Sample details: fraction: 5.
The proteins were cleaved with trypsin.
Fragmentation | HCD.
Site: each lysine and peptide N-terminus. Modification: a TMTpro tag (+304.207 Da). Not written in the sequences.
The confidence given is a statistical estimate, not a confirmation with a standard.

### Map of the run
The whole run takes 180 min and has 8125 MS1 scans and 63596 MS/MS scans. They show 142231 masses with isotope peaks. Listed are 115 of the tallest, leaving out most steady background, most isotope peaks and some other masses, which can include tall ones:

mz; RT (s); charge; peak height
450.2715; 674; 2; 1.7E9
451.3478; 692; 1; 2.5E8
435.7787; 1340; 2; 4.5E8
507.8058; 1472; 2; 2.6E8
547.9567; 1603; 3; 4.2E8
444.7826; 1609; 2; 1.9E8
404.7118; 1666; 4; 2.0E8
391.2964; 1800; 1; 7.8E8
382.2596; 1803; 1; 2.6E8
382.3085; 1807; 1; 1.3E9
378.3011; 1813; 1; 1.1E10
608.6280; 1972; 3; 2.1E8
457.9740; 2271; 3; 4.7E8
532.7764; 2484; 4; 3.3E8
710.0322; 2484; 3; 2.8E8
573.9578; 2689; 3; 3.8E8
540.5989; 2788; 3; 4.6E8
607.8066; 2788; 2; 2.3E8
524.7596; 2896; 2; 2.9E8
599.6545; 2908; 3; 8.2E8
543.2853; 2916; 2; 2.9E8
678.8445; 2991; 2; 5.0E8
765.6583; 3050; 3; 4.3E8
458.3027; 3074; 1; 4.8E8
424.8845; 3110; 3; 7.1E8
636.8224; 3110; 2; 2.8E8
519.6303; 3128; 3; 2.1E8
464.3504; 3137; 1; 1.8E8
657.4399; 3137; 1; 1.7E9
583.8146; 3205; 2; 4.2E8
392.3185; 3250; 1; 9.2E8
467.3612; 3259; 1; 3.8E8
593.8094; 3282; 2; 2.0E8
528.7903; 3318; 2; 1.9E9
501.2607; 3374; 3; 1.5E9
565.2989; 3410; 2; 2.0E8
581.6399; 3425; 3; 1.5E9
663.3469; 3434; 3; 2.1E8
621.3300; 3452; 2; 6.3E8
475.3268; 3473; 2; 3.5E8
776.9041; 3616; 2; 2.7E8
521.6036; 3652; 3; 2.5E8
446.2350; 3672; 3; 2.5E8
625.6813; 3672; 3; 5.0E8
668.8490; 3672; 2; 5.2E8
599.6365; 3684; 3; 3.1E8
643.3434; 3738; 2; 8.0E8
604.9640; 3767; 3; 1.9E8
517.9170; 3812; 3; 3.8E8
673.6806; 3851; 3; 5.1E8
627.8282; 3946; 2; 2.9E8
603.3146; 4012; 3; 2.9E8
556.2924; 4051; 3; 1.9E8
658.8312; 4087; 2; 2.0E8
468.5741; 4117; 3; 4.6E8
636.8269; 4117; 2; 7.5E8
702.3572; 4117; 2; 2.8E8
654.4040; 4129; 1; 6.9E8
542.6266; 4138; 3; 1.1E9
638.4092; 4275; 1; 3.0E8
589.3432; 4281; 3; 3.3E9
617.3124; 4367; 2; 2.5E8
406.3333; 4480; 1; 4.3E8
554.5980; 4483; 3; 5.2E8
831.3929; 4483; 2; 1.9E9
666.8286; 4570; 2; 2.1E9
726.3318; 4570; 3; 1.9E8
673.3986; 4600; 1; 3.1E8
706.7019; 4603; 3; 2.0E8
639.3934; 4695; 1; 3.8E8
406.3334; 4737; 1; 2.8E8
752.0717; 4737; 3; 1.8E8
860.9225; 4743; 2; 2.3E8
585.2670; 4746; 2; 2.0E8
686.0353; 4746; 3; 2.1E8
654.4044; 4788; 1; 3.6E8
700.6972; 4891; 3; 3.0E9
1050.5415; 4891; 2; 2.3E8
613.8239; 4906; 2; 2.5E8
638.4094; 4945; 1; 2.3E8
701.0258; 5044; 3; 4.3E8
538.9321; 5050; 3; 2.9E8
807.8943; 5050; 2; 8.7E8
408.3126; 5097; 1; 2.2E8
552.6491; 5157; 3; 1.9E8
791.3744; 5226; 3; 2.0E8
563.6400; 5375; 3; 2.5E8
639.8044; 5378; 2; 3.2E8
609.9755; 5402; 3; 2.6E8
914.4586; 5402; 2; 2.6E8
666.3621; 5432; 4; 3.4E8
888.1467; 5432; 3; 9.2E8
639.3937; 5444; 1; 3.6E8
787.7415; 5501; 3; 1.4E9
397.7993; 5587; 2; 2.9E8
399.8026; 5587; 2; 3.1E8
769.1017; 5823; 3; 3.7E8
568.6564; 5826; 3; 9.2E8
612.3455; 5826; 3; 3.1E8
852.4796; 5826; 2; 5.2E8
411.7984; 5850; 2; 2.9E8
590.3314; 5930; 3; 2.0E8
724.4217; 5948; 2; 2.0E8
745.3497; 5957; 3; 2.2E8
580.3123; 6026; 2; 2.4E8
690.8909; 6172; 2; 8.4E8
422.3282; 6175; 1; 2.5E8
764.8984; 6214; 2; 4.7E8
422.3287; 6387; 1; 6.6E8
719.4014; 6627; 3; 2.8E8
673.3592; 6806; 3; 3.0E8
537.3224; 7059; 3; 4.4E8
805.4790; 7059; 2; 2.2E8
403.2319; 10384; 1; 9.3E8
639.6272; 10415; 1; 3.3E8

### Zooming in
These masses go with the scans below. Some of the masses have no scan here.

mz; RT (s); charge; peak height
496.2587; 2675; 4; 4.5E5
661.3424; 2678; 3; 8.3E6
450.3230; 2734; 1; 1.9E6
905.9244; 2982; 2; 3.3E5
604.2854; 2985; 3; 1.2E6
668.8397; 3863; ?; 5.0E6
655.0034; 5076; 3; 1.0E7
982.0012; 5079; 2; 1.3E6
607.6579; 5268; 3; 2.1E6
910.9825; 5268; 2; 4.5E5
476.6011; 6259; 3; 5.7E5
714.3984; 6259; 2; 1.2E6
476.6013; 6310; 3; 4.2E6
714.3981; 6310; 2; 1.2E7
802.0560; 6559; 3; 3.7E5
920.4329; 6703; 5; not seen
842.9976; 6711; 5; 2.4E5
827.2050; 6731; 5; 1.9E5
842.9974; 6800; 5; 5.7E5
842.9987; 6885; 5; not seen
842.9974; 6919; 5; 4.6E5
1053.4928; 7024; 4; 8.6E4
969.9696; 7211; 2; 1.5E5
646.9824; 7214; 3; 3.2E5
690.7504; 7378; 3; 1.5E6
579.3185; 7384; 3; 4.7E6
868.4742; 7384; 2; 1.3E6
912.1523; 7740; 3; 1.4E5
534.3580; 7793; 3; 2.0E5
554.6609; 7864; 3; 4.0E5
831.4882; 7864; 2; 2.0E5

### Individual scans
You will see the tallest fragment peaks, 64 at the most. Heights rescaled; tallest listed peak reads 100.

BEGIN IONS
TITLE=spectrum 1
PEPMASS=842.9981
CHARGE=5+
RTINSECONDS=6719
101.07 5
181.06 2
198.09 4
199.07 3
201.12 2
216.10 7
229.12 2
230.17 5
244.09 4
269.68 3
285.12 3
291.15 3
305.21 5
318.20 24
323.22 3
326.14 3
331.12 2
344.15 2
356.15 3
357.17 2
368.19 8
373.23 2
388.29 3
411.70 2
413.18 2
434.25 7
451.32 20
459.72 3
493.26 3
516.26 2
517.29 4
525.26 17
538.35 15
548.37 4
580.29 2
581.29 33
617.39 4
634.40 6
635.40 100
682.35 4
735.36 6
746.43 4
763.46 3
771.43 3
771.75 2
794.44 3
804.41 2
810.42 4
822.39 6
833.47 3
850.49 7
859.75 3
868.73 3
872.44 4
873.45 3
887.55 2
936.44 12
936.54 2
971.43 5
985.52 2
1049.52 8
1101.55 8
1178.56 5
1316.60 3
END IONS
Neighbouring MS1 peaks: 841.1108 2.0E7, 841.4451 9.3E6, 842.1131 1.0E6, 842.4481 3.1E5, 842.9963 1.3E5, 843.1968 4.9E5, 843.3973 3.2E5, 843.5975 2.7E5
Peaks accounted for: 635.40 y3, 581.29 b2, 318.20 y3++, 451.32 y1, 538.35 y2, 936.44 b6, 1049.52 b7, 434.25 b1, 850.49 y5, 216.10 int(QS), 822.39 b5, 735.36 b4, 1178.56 b8, 101.07 Q immonium, 305.21 whole tag, 517.29 b2-CH4SO, 746.43 y4-NH3, 617.39 y3-H2O, 872.44 b6-CH4SO, 198.09 int(QS-H2O), 244.09 int(DQ), 763.46 y4, 326.14 int(QSQ-H2O), 833.47 y5-NH3, 269.68 y2++, 356.15 int(PGSN), 229.12 int(EV), 331.12 int(DQS), 373.23 y4-H2O++, 357.17 int(NIE), 344.15 int(QSQ), 985.52 b7-CH4SO, 201.12 int(LS)
Leading candidate: EM[Oxidation]PGSNIES[Phospho]S[Phospho]PEVEERPAVLSALDQSQSQPSK
Confidence in the match: unlikely, 30%
Also possible: EM[Oxidation]PGSNIESS[Phospho]PEVEERPAVLS[Phospho]ALDQSQSQPSK - unlikely, 20%; EM[Oxidation]PGSNIESS[Phospho]PEVEERPAVLSALDQS[Phospho]QSQPSK - unlikely, 20%; EM[Oxidation]PGSNIES[Phospho]SPEVEERPAVLS[Phospho]ALDQSQSQPSK - unlikely, 5%
The site of the modification is ambiguous.

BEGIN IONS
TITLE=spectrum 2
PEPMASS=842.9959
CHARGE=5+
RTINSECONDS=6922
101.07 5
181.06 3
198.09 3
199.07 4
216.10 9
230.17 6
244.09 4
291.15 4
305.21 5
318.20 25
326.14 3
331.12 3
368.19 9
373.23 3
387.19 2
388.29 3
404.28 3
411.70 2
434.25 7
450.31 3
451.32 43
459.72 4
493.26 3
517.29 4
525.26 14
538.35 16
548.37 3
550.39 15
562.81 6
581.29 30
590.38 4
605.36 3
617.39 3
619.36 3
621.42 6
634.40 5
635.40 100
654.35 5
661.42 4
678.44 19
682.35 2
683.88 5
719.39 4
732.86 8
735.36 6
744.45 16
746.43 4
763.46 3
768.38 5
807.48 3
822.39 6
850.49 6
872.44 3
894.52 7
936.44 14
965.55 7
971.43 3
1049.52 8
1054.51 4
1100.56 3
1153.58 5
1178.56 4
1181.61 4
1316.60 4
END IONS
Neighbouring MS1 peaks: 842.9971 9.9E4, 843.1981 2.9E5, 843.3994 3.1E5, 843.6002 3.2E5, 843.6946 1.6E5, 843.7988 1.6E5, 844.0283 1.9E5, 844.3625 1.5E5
Peaks accounted for: 635.40 y3, 451.32 y1, 581.29 b2, 318.20 y3++, 538.35 y2, 936.44 b6, 216.10 int(QS), 1049.52 b7, 434.25 b1, 850.49 y5, 735.36 b4, 822.39 b5, 101.07 Q immonium, 305.21 whole tag, 746.43 y4-NH3, 1178.56 b8, 517.29 b2-CH4SO, 244.09 int(DQ), 617.39 y3-H2O, 198.09 int(QS-H2O), 373.23 y4-H2O++, 872.44 b6-CH4SO, 331.12 int(DQS), 763.46 y4, 387.19 int(SALD)
Leading candidate: EM[Oxidation]PGSNIES[Phospho]S[Phospho]PEVEERPAVLSALDQSQSQPSK
Confidence in the match: unlikely, 25%
Also possible: EM[Oxidation]PGSNIESS[Phospho]PEVEERPAVLSALDQS[Phospho]QSQPSK - unlikely, 20%; EM[Oxidation]PGSNIESS[Phospho]PEVEERPAVLS[Phospho]ALDQSQSQPSK - unlikely, 20%; EM[Oxidation]PGSNIES[Phospho]SPEVEERPAVLSALDQS[Phospho]QSQPSK - unlikely, 5%
The site of the modification is ambiguous.

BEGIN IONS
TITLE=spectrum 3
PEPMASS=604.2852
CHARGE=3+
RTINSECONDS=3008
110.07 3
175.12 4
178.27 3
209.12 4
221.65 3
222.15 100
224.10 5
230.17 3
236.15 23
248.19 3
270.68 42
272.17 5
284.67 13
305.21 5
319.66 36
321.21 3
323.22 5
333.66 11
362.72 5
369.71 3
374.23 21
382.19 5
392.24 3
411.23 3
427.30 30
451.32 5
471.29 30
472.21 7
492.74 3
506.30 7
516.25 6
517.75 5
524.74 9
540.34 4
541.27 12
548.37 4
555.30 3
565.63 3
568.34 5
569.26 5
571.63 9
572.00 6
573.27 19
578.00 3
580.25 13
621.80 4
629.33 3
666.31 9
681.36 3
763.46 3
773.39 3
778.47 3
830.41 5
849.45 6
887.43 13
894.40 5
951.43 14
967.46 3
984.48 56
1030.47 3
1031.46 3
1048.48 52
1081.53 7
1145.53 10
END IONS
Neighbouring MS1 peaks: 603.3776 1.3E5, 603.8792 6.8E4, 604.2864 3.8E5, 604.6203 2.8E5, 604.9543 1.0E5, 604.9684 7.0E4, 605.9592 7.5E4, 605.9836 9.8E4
Peaks accounted for: 984.48 y11-CH4SO, 1048.48 y11, 471.29 b2-H3PO4, 573.27 y12++, 951.43 y10, 580.25 y5, 887.43 y10-CH4SO, 541.27 a2, 1145.53 y12, 666.31 b3, 524.74 y11++, 1081.53 y12-CH4SO, 472.21 b1, 516.25 y5-CH4SO, 830.41 y9-CH4SO, 305.21 whole tag, 568.34 b3-H3PO4, 894.40 y9, 569.26 b2, 175.12 y1, 621.80 y13++, 773.39 y8-CH4SO, 629.33 y6-CH4SO, 1031.46 y11-H2O isotope, 492.74 y11-CH4SO++, 1030.47 y11-H2O
Leading candidate: S[Phospho]PPPPGGGSLGM[Oxidation]NSR
Confidence in the match: confident, 99%

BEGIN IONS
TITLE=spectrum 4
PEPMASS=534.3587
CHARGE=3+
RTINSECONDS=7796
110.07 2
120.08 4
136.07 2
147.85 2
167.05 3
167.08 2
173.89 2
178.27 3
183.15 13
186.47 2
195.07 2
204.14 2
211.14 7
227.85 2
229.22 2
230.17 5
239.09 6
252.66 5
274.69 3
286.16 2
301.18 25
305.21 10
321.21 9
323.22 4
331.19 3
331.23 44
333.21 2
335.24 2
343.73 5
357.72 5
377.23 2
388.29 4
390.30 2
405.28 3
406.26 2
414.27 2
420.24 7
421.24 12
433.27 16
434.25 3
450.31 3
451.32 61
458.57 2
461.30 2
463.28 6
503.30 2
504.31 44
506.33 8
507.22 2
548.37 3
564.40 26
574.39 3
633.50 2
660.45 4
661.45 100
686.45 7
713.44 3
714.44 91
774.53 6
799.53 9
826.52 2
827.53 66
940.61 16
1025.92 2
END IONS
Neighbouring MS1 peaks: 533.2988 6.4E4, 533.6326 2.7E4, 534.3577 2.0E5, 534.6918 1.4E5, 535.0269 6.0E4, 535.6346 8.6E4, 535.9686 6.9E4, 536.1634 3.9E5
Peaks accounted for: 661.45 y3, 714.44 b4, 827.53 b5, 451.32 y1, 504.31 b2, 331.23 y3++, 564.40 y2, 433.27 b1, 940.61 b6, 183.15 int(PL-CO), 305.21 whole tag, 799.53 a5, 686.45 a4, 211.14 int(PL), 774.53 y4, 405.28 a1
Leading candidate: QAPLIIPLK
Confidence in the match: confident, 99%

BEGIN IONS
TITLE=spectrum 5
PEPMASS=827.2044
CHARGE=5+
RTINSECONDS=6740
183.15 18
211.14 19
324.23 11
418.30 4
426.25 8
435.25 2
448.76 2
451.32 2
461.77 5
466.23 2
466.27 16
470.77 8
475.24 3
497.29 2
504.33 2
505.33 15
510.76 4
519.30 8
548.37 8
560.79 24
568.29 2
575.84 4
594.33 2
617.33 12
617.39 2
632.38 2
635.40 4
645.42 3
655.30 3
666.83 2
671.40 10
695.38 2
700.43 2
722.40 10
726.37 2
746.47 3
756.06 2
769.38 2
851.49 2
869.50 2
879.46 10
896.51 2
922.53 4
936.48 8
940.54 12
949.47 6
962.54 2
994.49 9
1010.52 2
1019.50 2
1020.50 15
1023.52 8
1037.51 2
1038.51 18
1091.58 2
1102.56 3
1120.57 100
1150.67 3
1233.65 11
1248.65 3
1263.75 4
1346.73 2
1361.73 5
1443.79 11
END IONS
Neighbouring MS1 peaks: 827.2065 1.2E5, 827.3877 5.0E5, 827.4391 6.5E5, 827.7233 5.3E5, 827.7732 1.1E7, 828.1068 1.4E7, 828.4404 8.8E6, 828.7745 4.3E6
Peaks accounted for: none
Leading candidate: not identified

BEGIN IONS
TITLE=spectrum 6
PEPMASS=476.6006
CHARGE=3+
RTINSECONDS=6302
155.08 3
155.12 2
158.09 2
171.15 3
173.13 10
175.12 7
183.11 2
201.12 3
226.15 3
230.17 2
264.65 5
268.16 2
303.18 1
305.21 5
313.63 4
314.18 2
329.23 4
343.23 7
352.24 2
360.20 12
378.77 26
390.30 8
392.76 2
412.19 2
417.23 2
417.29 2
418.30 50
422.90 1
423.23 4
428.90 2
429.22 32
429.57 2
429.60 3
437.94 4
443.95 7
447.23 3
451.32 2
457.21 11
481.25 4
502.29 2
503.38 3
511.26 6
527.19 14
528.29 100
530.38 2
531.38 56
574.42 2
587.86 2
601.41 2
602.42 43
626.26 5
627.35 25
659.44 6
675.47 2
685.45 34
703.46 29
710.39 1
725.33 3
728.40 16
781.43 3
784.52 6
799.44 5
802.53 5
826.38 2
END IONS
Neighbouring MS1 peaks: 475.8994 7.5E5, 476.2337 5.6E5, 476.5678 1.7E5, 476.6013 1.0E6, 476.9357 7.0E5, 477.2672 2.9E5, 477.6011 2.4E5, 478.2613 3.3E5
Peaks accounted for: 528.29 y5-H3PO4, 531.38 b2, 418.30 b1, 602.42 b3, 685.45 b4-H2O, 429.22 y4-H3PO4, 703.46 b4, 627.35 y6-H3PO4, 728.40 y7-H3PO4, 527.19 y4, 360.20 y3, 173.13 int(TV-CO), 390.30 a1, 175.12 y1, 784.52 b5-H2O, 305.21 whole tag, 264.65 y5-H3PO4++, 626.26 y5, 799.44 y8-H3PO4, 802.53 b5, 313.63 y5++, 201.12 int(TV), 725.33 y6, 503.38 a2, 675.47 a4, 574.42 a3, 314.18 y6-H3PO4++, 183.11 int(TV-H2O), 826.38 y7, 158.09 y1-NH3, 303.18 y2
Leading candidate: LLATVVS[Phospho]GQR
Confidence in the match: confident, 99%

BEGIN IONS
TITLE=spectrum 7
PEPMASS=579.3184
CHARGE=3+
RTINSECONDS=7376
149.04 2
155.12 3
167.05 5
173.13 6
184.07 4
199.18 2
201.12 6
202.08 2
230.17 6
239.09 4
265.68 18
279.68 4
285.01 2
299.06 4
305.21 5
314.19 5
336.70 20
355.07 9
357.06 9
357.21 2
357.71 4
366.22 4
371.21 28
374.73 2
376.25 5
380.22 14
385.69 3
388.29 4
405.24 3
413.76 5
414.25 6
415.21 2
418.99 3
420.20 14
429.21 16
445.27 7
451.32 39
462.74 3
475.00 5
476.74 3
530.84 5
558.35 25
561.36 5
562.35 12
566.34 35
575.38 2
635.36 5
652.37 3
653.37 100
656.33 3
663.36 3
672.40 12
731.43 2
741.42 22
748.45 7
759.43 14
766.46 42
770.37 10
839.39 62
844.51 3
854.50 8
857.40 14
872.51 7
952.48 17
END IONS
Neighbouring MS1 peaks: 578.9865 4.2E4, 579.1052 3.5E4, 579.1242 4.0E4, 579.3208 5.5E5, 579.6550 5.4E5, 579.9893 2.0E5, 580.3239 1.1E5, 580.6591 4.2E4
Peaks accounted for: 653.37 y3, 839.39 b5-H2O, 766.46 y4, 451.32 y1, 566.34 y2, 558.35 b3-H3PO4, 952.48 b6-H2O, 759.43 b5-H3PO4, 857.40 b5, 672.40 b4-H3PO4, 770.37 b4, 445.27 b2-H3PO4, 872.51 b6-H3PO4, 748.45 y4-H2O, 173.13 int(SL-CO), 201.12 int(SL), 635.36 y3-H2O, 305.21 whole tag, 376.25 b1, 184.07 int(NS-H2O), 656.33 b3, 374.73 y4-H2O++, 202.08 int(NS)
Leading candidate: AS[Phospho]INSLLSDK
Confidence in the match: confident, 99%

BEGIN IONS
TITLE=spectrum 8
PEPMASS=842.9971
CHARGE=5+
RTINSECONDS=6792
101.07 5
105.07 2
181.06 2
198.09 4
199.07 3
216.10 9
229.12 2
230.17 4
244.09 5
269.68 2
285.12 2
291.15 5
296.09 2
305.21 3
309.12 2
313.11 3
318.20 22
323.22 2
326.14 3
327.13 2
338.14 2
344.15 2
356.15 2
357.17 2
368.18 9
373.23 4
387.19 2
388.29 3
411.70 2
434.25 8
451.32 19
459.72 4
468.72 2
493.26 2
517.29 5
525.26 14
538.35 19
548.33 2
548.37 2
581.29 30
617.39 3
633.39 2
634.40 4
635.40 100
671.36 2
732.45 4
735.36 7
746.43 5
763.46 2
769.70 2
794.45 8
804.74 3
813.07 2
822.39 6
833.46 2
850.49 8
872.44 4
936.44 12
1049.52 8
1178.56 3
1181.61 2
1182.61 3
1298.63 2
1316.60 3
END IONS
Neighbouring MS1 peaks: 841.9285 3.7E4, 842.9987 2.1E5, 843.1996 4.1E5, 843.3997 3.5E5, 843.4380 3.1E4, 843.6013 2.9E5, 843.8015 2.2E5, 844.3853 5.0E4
Peaks accounted for: 635.40 y3, 581.29 b2, 318.20 y3++, 451.32 y1, 538.35 y2, 936.44 b6, 216.10 int(QS), 434.25 b1, 1049.52 b7, 850.49 y5, 735.36 b4, 822.39 b5, 746.43 y4-NH3, 244.09 int(DQ), 101.07 Q immonium, 517.29 b2-CH4SO, 198.09 int(QS-H2O), 373.23 y4-H2O++, 872.44 b6-CH4SO, 1178.56 b8, 326.14 int(QSQ-H2O), 617.39 y3-H2O, 305.21 whole tag, 763.46 y4, 357.17 int(NIE), 269.68 y2++, 387.19 int(SALD), 344.15 int(QSQ), 356.15 int(PGSN), 671.36 b4-CH4SO, 833.46 y5-NH3, 229.12 int(EV)
Leading candidate: EM[Oxidation]PGSNIES[Phospho]S[Phospho]PEVEERPAVLSALDQSQSQPSK
Confidence in the match: unlikely, 30%
Also possible: EM[Oxidation]PGSNIESS[Phospho]PEVEERPAVLS[Phospho]ALDQSQSQPSK - unlikely, 20%; EM[Oxidation]PGSNIESS[Phospho]PEVEERPAVLSALDQS[Phospho]QSQPSK - unlikely, 15%; EM[Oxidation]PGSNIES[Phospho]SPEVEERPAVLS[Phospho]ALDQSQSQPSK - unlikely, 10%
The site of the modification is ambiguous.

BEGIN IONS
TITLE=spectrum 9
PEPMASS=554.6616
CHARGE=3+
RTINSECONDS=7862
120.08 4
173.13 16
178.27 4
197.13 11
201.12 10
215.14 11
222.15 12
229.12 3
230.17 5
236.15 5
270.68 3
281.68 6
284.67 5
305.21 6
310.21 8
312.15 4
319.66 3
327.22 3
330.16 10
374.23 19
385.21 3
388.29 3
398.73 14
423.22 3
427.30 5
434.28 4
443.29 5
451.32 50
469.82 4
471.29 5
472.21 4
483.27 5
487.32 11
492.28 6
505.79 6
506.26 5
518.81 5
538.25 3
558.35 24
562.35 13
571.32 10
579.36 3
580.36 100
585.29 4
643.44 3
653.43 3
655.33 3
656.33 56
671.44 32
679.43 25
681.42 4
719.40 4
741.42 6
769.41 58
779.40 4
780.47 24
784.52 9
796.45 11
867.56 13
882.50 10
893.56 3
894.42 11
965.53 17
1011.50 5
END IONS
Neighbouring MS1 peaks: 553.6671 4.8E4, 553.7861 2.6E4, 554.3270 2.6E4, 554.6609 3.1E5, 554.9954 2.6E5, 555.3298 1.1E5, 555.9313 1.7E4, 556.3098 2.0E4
Peaks accounted for: 580.36 y2, 769.41 b4, 656.33 b3, 451.32 y1, 671.44 b4-H3PO4, 679.43 y3, 780.47 y4, 558.35 b3-H3PO4, 965.53 b6-H2O, 173.13 int(TV-CO), 562.35 y2-H2O, 487.32 b2-H3PO4, 197.13 int(LT-H2O), 215.14 int(LT), 201.12 int(TV), 882.50 b5, 330.16 int(TVE), 784.52 b5-H3PO4, 741.42 a4, 305.21 whole tag, 281.68 y2-H2O++, 585.29 b2, 312.15 int(TVE-H2O), 472.21 b1, 229.12 int(VE), 893.56 y5
Leading candidate: S[Phospho]LALLTVEK
Confidence in the match: confident, 99%

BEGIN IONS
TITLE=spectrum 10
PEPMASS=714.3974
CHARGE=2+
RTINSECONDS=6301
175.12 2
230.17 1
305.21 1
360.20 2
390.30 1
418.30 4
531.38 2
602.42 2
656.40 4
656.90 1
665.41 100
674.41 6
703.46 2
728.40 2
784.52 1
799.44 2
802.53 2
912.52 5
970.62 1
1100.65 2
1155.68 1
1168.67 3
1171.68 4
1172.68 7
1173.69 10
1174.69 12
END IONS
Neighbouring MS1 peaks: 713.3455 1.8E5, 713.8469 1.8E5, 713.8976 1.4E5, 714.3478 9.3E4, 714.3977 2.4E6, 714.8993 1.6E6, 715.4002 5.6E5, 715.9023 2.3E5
The same neutral mass as scan 6, at another charge and at about the same time. The peaks in common include scan 6's b1, b2, b3, b4, b5, y1 and y3.
Peaks accounted for: 665.41 precursor-H3PO4++, 912.52 y9-H3PO4, 418.30 b1, 799.44 y8-H3PO4, 360.20 y3, 703.46 b4, 531.38 b2, 602.42 b3, 802.53 b5, 728.40 y7-H3PO4, 175.12 y1, 970.62 b7-H3PO4, 390.30 a1, 784.52 b5-H2O, 305.21 whole tag
Leading candidate: LLATVVS[Phospho]GQR
Confidence in the match: confident, 99%

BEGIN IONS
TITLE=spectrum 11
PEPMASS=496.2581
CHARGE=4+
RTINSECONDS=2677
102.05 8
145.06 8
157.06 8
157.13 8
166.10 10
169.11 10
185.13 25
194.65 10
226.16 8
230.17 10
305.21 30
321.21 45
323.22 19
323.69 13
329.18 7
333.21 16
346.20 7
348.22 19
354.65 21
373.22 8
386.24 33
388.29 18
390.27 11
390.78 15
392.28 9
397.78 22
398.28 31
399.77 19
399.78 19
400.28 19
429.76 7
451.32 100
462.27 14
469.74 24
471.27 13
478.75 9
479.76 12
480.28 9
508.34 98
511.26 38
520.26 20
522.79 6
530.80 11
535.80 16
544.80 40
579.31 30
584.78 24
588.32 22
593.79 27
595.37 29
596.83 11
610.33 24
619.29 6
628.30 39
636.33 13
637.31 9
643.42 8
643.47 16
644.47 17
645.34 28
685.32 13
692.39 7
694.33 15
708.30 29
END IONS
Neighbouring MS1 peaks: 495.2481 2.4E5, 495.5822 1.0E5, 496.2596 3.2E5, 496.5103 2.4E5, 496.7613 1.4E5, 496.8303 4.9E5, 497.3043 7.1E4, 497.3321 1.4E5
Peaks accounted for: 451.32 y1, 508.34 y2, 544.80 b7-H3PO4++, 628.30 b8-H2O++, 386.24 b4-H3PO4++, 305.21 whole tag, 595.37 y3, 645.34 b9-H3PO4++, 593.79 b7++, 584.78 b7-H2O++, 469.74 b5-H2O++, 588.32 b8-H3PO4++, 520.26 b6-H2O++, 694.33 b9++, 685.32 b9-H2O++, 637.31 b8++, 478.75 b5++, 480.28 b6-H3PO4++, 145.06 int(SG), 643.42 b3-H3PO4, 102.05 E immonium, 226.16 y1++, 346.20 y4-H2O++, 429.76 b5-H3PO4++, 692.39 y4-NH3
Leading candidate: RLS[Phospho]QSTESNSGK
Confidence in the match: probable, 85%
Also possible: RLSQS[Phospho]TESNSGK - unlikely, 10%
The site of the modification is ambiguous.

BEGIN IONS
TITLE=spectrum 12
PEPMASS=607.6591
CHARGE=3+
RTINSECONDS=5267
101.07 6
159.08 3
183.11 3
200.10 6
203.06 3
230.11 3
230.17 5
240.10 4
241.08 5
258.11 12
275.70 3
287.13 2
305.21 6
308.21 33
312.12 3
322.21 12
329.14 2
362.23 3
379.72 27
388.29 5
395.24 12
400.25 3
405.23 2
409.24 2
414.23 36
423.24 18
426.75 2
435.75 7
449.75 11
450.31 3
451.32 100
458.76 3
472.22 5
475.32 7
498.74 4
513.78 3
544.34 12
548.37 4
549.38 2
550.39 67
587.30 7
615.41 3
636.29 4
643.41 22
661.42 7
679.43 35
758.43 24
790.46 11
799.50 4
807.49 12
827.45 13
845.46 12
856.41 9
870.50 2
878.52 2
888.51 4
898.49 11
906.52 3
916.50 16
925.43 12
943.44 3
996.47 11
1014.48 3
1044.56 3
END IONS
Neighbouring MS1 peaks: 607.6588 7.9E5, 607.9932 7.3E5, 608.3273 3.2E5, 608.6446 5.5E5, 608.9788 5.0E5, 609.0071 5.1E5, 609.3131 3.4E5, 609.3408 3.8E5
Peaks accounted for: 451.32 y1, 550.39 y2, 679.43 y3, 758.43 b5-H3PO4, 643.41 b4-H3PO4, 916.50 b7-H3PO4, 544.34 b3-H3PO4, 845.46 b6-H3PO4, 925.43 b6-H2O, 807.49 y4, 395.24 y4-H2O++, 258.11 int(QE), 790.46 y4-NH3, 996.47 b7-H2O, 856.41 b5, 475.32 b2, 661.42 y3-H2O, 200.10 int(AQ), 101.07 Q immonium, 305.21 whole tag, 240.10 int(QE-H2O), 159.08 int(SA), 362.23 b1, 203.06 int(DS), 943.44 b6, 1044.56 b8-H3PO4, 230.11 int(QE-CO), 1014.48 b7, 275.70 y2++, 287.13 int(SAQ), 329.14 int(AQE), 878.52 y5
Leading candidate: GLS[Phospho]VDSAQEVK
Confidence in the match: confident, 99%

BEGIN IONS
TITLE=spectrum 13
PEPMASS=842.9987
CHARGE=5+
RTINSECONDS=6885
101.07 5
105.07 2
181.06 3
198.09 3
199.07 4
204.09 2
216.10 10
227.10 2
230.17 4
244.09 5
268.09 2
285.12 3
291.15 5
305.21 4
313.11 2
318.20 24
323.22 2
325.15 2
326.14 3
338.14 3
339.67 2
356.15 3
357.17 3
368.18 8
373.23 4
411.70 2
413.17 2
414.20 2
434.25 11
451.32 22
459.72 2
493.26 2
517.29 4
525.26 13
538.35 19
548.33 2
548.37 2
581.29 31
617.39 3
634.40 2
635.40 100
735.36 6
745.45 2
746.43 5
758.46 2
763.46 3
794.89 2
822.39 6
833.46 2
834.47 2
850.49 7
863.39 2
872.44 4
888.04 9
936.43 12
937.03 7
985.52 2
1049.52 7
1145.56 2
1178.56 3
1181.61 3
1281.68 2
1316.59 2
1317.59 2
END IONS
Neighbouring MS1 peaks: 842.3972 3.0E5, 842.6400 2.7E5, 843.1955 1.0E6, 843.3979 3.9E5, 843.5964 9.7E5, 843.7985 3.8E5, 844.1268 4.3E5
Peaks accounted for: 635.40 y3, 581.29 b2, 318.20 y3++, 451.32 y1, 538.35 y2, 936.43 b6, 434.25 b1, 216.10 int(QS), 850.49 y5, 1049.52 b7, 822.39 b5, 735.36 b4, 244.09 int(DQ), 746.43 y4-NH3, 101.07 Q immonium, 517.29 b2-CH4SO, 373.23 y4-H2O++, 305.21 whole tag, 872.44 b6-CH4SO, 1178.56 b8, 617.39 y3-H2O, 198.09 int(QS-H2O), 357.17 int(NIE), 356.15 int(PGSN), 763.46 y4, 985.52 b7-CH4SO, 745.45 y4-H2O, 227.10 int(PE), 833.46 y5-NH3
Leading candidate: EM[Oxidation]PGSNIES[Phospho]S[Phospho]PEVEERPAVLSALDQSQSQPSK
Confidence in the match: unlikely, 25%
Also possible: EM[Oxidation]PGSNIESS[Phospho]PEVEERPAVLSALDQS[Phospho]QSQPSK - unlikely, 25%; EM[Oxidation]PGSNIESS[Phospho]PEVEERPAVLS[Phospho]ALDQSQSQPSK - unlikely, 10%; EM[Oxidation]PGSNIES[Phospho]SPEVEERPAVLSALDQS[Phospho]QSQPSK - unlikely, 10%
The site of the modification is ambiguous.

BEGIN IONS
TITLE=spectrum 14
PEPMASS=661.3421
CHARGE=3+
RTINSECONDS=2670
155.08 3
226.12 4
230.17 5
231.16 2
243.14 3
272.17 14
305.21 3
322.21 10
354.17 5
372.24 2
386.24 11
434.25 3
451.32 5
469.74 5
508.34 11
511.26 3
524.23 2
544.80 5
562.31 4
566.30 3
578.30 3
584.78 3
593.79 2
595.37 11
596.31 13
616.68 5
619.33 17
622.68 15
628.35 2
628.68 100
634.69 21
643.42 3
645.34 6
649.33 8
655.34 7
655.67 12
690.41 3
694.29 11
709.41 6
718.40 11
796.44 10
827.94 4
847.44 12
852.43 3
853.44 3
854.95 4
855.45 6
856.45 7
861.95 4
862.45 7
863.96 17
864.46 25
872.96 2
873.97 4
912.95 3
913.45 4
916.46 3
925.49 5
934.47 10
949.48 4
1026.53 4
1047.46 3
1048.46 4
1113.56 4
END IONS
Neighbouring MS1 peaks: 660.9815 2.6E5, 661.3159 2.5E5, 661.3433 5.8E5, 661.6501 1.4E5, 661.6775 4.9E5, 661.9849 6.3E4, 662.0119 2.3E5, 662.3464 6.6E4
The same neutral mass as scan 11, at another charge and at about the same time. The peaks in common include scan 11's b7++, y1, y2 and y3.
Peaks accounted for: 628.68 precursor-H3PO4+++, 655.67 precursor-NH3+++, 508.34 y2, 595.37 y3, 386.24 b4-H3PO4++, 796.44 y5, 322.21 b3-H3PO4++, 655.34 precursor-H2O+++, 709.41 y4, 645.34 b9-H3PO4++, 469.74 b5-H2O++, 451.32 y1, 544.80 b7-H3PO4++, 925.49 y6, 1113.56 y8, 1026.53 y7, 643.42 b3-H3PO4, 584.78 b7-H2O++, 853.44 b4-NH3 isotope, 852.43 b4-NH3, 305.21 whole tag, 231.16 b1++, 593.79 b7++
Leading candidate: RLS[Phospho]QSTESNSGK
Confidence in the match: confident, 98%

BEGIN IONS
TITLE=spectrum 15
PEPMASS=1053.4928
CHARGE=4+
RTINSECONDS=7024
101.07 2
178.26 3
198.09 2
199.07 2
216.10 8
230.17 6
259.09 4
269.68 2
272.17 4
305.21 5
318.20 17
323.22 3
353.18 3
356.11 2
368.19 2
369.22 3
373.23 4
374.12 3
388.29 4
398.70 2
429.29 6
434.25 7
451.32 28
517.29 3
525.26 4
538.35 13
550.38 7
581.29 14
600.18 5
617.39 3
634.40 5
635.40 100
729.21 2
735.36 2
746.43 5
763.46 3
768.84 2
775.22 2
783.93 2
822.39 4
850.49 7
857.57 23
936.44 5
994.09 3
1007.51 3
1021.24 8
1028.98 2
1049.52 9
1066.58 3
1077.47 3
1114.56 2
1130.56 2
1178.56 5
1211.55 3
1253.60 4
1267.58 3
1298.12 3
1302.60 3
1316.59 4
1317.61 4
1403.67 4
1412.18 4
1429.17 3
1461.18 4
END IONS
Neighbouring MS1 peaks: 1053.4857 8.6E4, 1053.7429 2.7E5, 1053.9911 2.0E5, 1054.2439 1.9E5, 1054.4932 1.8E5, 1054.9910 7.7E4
Peaks accounted for: 635.40 y3, 451.32 y1, 318.20 y3++, 581.29 b2, 538.35 y2, 1049.52 b7, 216.10 int(QS), 434.25 b1, 850.49 y5, 1178.56 b8, 746.43 y4-NH3, 305.21 whole tag, 936.44 b6, 822.39 b5, 373.23 y4-H2O++, 259.09 int(EE), 1077.47 b16-H3PO4++, 617.39 y3-H2O, 763.46 y4, 517.29 b2-CH4SO, 1267.58 b20-H3PO4++, 735.36 b4, 1114.56 b8-CH4SO, 198.09 int(QS-H2O), 269.68 y2++, 101.07 Q immonium
Leading candidate: EM[Oxidation]PGSNIES[Phospho]S[Phospho]PEVEERPAVLSALDQSQSQPSK
Confidence in the match: likely, 80%

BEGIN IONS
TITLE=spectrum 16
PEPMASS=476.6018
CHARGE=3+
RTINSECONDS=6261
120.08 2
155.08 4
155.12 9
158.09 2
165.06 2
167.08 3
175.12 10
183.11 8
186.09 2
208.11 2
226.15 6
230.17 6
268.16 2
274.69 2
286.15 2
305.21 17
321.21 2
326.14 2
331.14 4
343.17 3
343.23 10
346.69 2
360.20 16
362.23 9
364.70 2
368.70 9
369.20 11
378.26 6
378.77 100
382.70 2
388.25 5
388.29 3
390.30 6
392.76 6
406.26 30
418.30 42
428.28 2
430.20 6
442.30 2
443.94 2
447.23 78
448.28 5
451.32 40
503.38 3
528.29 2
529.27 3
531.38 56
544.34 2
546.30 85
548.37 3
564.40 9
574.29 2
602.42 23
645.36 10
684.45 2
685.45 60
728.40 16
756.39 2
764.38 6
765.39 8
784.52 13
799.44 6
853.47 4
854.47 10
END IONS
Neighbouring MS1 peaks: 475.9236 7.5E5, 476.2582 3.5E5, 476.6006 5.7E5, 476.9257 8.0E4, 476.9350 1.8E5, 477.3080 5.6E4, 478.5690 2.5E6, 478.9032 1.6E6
Same neutral mass as scan 10, at another charge. A modification may sit on another residue here, which would move the fragments between the two sites. The peaks in common include that scan's b1, b2, b3, y1 and y3.
Peaks accounted for: 546.30 y5, 447.23 y4, 685.45 b4-H3PO4, 531.38 b2, 418.30 b1, 602.42 b3, 305.21 whole tag, 360.20 y3, 728.40 y7-H3PO4, 784.52 b5-H3PO4, 175.12 y1, 645.36 y6, 390.30 a1, 799.44 y8-H3PO4, 430.20 y4-NH3, 503.38 a2, 343.17 y3-NH3, 529.27 y5-NH3, 528.29 y5-H2O, 158.09 y1-NH3, 286.15 y2-NH3, 364.70 y7-H3PO4++, 186.09 int(GQ), 443.94 precursor-H3PO4+++
Leading candidate: LLAT[Phospho]VVSGQR
Confidence in the match: confident, 99%

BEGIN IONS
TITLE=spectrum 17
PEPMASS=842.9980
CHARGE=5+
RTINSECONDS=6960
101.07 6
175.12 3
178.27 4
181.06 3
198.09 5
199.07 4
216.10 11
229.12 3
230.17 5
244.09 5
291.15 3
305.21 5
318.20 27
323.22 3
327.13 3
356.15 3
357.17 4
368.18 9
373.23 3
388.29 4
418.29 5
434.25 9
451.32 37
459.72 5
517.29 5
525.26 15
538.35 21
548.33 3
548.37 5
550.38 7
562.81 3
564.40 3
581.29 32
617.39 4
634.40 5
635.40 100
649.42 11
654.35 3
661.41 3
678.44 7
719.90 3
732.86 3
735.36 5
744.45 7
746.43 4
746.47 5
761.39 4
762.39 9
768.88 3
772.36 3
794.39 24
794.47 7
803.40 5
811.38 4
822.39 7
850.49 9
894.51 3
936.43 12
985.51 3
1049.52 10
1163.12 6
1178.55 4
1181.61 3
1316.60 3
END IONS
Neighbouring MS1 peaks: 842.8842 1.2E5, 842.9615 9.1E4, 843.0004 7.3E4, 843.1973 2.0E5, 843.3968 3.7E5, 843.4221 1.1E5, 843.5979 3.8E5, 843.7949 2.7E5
Peaks accounted for: 635.40 y3, 451.32 y1, 581.29 b2, 318.20 y3++, 538.35 y2, 936.43 b6, 216.10 int(QS), 1049.52 b7, 434.25 b1, 850.49 y5, 822.39 b5, 101.07 Q immonium, 735.36 b4, 517.29 b2-CH4SO, 198.09 int(QS-H2O), 305.21 whole tag, 244.09 int(DQ), 746.43 y4-NH3, 617.39 y3-H2O, 357.17 int(NIE), 1178.55 b8, 373.23 y4-H2O++, 229.12 int(EV), 356.15 int(PGSN)
Leading candidate: EM[Oxidation]PGSNIES[Phospho]S[Phospho]PEVEERPAVLSALDQSQSQPSK
Confidence in the match: unlikely, 30%
Also possible: EM[Oxidation]PGSNIESS[Phospho]PEVEERPAVLSALDQS[Phospho]QSQPSK - unlikely, 20%; EM[Oxidation]PGSNIESS[Phospho]PEVEERPAVLS[Phospho]ALDQSQSQPSK - unlikely, 15%; EM[Oxidation]PGSNIES[Phospho]SPEVEERPAVLSALDQS[Phospho]QSQPSK - unlikely, 5%
The site of the modification is ambiguous.

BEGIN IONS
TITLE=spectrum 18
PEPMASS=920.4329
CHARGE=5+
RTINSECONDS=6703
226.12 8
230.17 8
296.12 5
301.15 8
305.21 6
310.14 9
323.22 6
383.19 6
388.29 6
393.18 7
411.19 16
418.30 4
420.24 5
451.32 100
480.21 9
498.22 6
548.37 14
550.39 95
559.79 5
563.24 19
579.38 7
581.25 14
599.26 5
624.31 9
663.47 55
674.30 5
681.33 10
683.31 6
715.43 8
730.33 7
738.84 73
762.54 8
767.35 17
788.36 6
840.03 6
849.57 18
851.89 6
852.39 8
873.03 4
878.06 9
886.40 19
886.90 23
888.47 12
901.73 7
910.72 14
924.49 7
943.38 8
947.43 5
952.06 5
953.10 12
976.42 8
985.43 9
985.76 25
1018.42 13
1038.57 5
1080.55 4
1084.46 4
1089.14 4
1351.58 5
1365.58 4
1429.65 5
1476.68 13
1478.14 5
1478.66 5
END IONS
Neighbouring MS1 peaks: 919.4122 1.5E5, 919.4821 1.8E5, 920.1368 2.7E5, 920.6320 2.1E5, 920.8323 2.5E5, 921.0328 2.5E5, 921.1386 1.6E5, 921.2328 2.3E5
Peaks accounted for: 451.32 y1, 550.39 y2, 738.84 b11++, 663.47 y3, 886.90 b14-H3PO4++ isotope, 886.40 b14-H3PO4++, 849.57 y5, 411.19 int(PPDT), 1476.68 b11, 681.33 b10++, 310.14 int(PPD), 624.31 b9++, 762.54 y4, 852.39 b13++ isotope, 226.12 int(PQ), 730.33 b11-NH3++, 498.22 int(PPDTS), 851.89 b13++, 305.21 whole tag, 420.24 b1, 559.79 b8++, 599.26 int(PPDTST)
Leading candidate: DREEAAAAENDPES[Phospho]PAEAS[Phospho]DHGLPQPPDTSTVSVIVK
Confidence in the match: unlikely, 30%
Also possible: DREEAAAAENDPES[Phospho]PAEASDHGLPQPPDTS[Phospho]TVSVIVK - unlikely, 25%; DREEAAAAENDPES[Phospho]PAEASDHGLPQPPDTST[Phospho]VSVIVK - unlikely, 15%; DREEAAAAENDPES[Phospho]PAEASDHGLPQPPDT[Phospho]STVSVIVK - unlikely, 15%
The site of the modification is ambiguous.

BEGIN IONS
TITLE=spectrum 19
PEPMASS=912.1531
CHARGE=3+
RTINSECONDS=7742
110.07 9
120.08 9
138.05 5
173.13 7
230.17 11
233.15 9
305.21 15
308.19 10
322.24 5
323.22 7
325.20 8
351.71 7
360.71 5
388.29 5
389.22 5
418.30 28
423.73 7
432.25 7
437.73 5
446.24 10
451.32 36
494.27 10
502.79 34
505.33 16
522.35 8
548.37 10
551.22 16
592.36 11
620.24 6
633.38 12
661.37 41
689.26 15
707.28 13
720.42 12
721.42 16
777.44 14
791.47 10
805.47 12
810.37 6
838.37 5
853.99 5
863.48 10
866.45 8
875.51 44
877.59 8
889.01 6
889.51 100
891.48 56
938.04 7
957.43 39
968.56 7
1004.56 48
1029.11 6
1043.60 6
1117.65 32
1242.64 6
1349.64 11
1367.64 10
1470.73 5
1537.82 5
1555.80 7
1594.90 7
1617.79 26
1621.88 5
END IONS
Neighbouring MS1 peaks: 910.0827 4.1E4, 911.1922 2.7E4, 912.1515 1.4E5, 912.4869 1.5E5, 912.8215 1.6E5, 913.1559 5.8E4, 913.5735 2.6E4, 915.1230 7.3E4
Peaks accounted for: 889.51 b15++, 891.48 b6, 1004.56 b7, 957.43 y8, 1117.65 b8, 418.30 b1, 1617.79 y15, 505.33 b2, 551.22 int(PPLY[Phospho]), 721.42 b11++, 305.21 whole tag, 777.44 b5, 720.42 b4, 805.47 b13++, 592.36 b3, 863.48 a6, 308.19 int(PPL), 233.15 y2, 325.20 int(PAR), 938.04 b16++, 1242.64 b21-H2O++, 853.99 b14++
Leading candidate: ISSQGNLIPARPAPAPPLY[Phospho]SSLT
Confidence in the match: probable, 90%
Also possible: ISSQGNLIPARPAPAPPLYS[Phospho]SLT - unlikely, 5%
The site of the modification is ambiguous.

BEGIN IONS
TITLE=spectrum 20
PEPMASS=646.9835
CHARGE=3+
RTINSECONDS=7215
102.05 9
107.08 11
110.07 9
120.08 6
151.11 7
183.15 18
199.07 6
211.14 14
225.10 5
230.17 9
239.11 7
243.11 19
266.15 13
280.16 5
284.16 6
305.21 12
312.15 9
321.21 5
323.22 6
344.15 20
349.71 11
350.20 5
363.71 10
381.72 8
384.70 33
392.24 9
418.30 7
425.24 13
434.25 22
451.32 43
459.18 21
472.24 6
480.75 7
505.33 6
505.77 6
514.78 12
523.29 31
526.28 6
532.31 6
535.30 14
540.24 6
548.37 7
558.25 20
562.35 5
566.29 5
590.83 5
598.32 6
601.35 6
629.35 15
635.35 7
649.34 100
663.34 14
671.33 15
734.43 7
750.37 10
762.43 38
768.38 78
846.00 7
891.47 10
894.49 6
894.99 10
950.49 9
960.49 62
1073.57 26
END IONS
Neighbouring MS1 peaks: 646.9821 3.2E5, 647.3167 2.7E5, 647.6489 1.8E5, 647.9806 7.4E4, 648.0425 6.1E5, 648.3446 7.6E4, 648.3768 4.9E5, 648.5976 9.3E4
Peaks accounted for: 649.34 b3, 768.38 y7, 960.49 b6-H3PO4, 762.43 b4, 384.70 y7++, 1073.57 b7-H3PO4, 434.25 b1, 459.18 y4, 558.25 y5, 344.15 y3, 243.11 y2, 183.15 int(LP-CO), 671.33 y6, 535.30 b2, 211.14 int(LP), 663.34 int(PLVDTH), 425.24 int(PLVD), 305.21 whole tag, 891.47 b5, 750.37 y7-H2O, 950.49 y9-H3PO4, 110.07 H immonium, 102.05 E immonium, 239.11 int(TH), 734.43 a4, 526.28 int(PLVDT), 540.24 y5-H2O, 225.10 y2-H2O
Leading candidate: ETNLES[Phospho]LPLVDTHS
Confidence in the match: confident, 99%

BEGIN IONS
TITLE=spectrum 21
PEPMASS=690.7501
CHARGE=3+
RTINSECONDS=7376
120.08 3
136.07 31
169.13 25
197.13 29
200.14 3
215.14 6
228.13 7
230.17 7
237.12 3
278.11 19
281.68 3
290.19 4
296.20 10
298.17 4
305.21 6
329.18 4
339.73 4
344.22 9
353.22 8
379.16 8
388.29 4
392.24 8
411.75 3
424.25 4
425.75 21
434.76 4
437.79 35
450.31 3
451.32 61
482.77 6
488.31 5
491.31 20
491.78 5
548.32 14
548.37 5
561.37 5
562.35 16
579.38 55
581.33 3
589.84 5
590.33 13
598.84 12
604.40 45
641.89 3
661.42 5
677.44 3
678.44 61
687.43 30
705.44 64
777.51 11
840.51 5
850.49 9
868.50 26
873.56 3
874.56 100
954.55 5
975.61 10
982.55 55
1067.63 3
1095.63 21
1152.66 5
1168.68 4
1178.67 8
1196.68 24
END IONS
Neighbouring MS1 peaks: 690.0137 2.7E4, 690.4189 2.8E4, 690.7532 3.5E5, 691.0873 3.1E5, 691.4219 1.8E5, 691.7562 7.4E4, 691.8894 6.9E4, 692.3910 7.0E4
Peaks accounted for: 874.56 y5, 705.44 b4, 451.32 y1, 678.44 y3, 982.55 b6, 579.38 y2, 604.40 b3, 437.79 y5++, 136.07 Y immonium, 687.43 b4-H2O, 197.13 int(PV), 868.50 b5, 169.13 int(PV-CO), 1196.68 b8, 1095.63 b7, 491.31 b2, 278.11 int(YN), 562.35 y2-NH3, 777.51 y4, 296.20 int(PVV), 975.61 y6, 850.49 b5-H2O, 392.24 b1, 379.16 int(TYN), 1178.67 b8-H2O, 228.13 int(NL), 215.14 int(LT), 305.21 whole tag, 954.55 a6, 488.31 y6++, 661.42 y3-NH3, 561.37 y2-H2O, 840.51 a5, 1168.68 a8, 339.73 y3++, 298.17 int(TPV), 329.18 int(NLT), 290.19 y2++, 424.25 int(PVVQ), 1067.63 a7, 281.68 y2-NH3++, 677.44 a4, 200.14 int(NL-CO)
Leading candidate: SVLTYNLTPVVQK
Confidence in the match: confident, 99%

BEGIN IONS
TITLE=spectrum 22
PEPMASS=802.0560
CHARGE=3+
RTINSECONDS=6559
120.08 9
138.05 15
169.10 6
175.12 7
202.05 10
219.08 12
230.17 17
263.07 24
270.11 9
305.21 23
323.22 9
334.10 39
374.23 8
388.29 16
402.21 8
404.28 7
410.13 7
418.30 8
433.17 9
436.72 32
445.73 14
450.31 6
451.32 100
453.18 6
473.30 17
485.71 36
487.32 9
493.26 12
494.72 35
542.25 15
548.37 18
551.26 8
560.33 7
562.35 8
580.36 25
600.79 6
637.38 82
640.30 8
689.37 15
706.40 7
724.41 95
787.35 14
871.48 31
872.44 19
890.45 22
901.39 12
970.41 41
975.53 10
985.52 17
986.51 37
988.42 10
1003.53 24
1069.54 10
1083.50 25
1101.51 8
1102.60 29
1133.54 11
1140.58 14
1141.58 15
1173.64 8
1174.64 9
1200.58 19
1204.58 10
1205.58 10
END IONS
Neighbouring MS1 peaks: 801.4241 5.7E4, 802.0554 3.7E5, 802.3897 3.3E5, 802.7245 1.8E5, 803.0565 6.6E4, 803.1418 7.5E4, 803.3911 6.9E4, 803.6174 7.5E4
Peaks accounted for: 451.32 y1, 724.41 y4, 637.38 y3, 970.41 b6-H2O, 334.10 int(AM[Oxidation]D), 986.51 y6, 871.48 y5, 1102.60 b8-H3PO4, 1083.50 b7-H2O, 580.36 y2, 1003.53 b7-H3PO4, 263.07 int(M[Oxidation]D), 305.21 whole tag, 890.45 b6-H3PO4, 1200.58 b8, 473.30 b2-H3PO4, 1141.58 y8-CH4SO isotope, 689.37 b4-H3PO4, 787.35 b4, 1140.58 y8-CH4SO, 901.39 b5, 219.08 int(AM[Oxidation]), 1133.54 y7, 1205.58 y8 isotope, 1204.58 y8, 988.42 b6, 1069.54 y7-CH4SO, 433.17 int(VAM[Oxidation]D), 120.08 F immonium, 1174.64 b9-H3PO4 isotope, 562.35 y2-H2O, 1101.51 b7, 1173.64 b9-H3PO4, 640.30 b3-H2O, 706.40 y4-H2O, 410.13 int(M[Oxidation]DF), 560.33 b3-H3PO4
Leading candidate: S[Phospho]VSENSLVAM[Oxidation]DFSGEK
Confidence in the match: probable, 95%

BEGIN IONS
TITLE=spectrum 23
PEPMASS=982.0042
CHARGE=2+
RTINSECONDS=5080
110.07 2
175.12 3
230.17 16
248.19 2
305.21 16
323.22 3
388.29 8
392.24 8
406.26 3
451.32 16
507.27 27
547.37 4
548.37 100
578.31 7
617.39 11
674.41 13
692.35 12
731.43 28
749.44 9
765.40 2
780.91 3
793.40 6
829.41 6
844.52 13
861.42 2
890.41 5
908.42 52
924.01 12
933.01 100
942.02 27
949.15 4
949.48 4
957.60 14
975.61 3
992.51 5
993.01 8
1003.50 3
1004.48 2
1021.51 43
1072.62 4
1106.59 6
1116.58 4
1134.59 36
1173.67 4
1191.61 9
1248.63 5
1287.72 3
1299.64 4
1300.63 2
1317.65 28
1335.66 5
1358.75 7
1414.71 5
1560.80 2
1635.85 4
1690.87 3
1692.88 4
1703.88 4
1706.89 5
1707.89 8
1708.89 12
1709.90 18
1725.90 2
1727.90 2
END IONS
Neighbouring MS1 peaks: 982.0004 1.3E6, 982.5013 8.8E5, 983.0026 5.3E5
Peaks accounted for: 933.01 precursor-H3PO4++, 548.37 y2, 908.42 b6, 1021.51 b7, 1134.59 b8, 731.43 y5-H3PO4, 1317.65 b11-H3PO4, 507.27 b2, 451.32 y1, 305.21 whole tag, 957.60 y7-H3PO4, 674.41 y4-H3PO4, 844.52 y6-H3PO4, 692.35 b4, 617.39 y3-H3PO4, 1191.61 b9, 392.24 b1, 578.31 b3, 1358.75 y11-H3PO4, 793.40 b5, 829.41 y5, 1106.59 a8, 890.41 b6-H2O, 1248.63 b10, 1414.71 b12-H3PO4, 1072.62 y8-H3PO4, 1173.67 y9-H3PO4, 1116.58 b8-H2O, 1287.72 y10-H3PO4, 1003.50 b7-H2O, 765.40 a5, 1004.48 b7-NH3
Leading candidate: SDANTDLIGGS[Phospho]PK
Confidence in the match: confident, 99%

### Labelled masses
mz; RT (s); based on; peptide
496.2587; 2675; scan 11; RLS[Phospho]QSTESNSGK (site uncertain)
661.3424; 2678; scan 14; RLS[Phospho]QSTESNSGK
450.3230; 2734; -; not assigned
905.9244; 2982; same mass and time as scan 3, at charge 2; S[Phospho]PPPPGGGSLGM[Oxidation]NSR
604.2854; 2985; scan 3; S[Phospho]PPPPGGGSLGM[Oxidation]NSR
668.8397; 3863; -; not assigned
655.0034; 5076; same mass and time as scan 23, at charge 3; SDANTDLIGGS[Phospho]PK
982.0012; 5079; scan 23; SDANTDLIGGS[Phospho]PK
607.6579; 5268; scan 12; GLS[Phospho]VDSAQEVK
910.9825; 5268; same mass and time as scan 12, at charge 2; GLS[Phospho]VDSAQEVK
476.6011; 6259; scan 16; LLAT[Phospho]VVSGQR
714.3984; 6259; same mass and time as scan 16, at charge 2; LLAT[Phospho]VVSGQR
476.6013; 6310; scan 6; LLATVVS[Phospho]GQR
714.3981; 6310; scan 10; LLATVVS[Phospho]GQR
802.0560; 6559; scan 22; S[Phospho]VSENSLVAM[Oxidation]DFSGEK
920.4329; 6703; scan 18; DREEAAAAENDPES[Phospho]PAEAS[Phospho]DHGLPQPPDTSTVSVIVK (site uncertain)
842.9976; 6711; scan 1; EM[Oxidation]PGSNIES[Phospho]S[Phospho]PEVEERPAVLSALDQSQSQPSK (only a guess)
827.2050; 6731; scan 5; not assigned
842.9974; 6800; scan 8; EM[Oxidation]PGSNIES[Phospho]S[Phospho]PEVEERPAVLSALDQSQSQPSK (only a guess)
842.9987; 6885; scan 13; EM[Oxidation]PGSNIES[Phospho]S[Phospho]PEVEERPAVLSALDQSQSQPSK (only a guess)
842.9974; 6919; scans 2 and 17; EM[Oxidation]PGSNIES[Phospho]S[Phospho]PEVEERPAVLSALDQSQSQPSK (only a guess)
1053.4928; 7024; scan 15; EM[Oxidation]PGSNIES[Phospho]S[Phospho]PEVEERPAVLSALDQSQSQPSK (uncertain)
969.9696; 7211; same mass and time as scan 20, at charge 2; ETNLES[Phospho]LPLVDTHS
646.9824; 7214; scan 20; ETNLES[Phospho]LPLVDTHS
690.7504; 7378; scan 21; SVLTYNLTPVVQK
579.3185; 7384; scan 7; AS[Phospho]INSLLSDK
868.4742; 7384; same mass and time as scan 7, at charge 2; AS[Phospho]INSLLSDK
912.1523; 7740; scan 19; ISSQGNLIPARPAPAPPLY[Phospho]SSLT (site uncertain)
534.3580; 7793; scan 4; QAPLIIPLK
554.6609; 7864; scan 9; S[Phospho]LALLTVEK
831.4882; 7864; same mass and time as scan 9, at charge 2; S[Phospho]LALLTVEK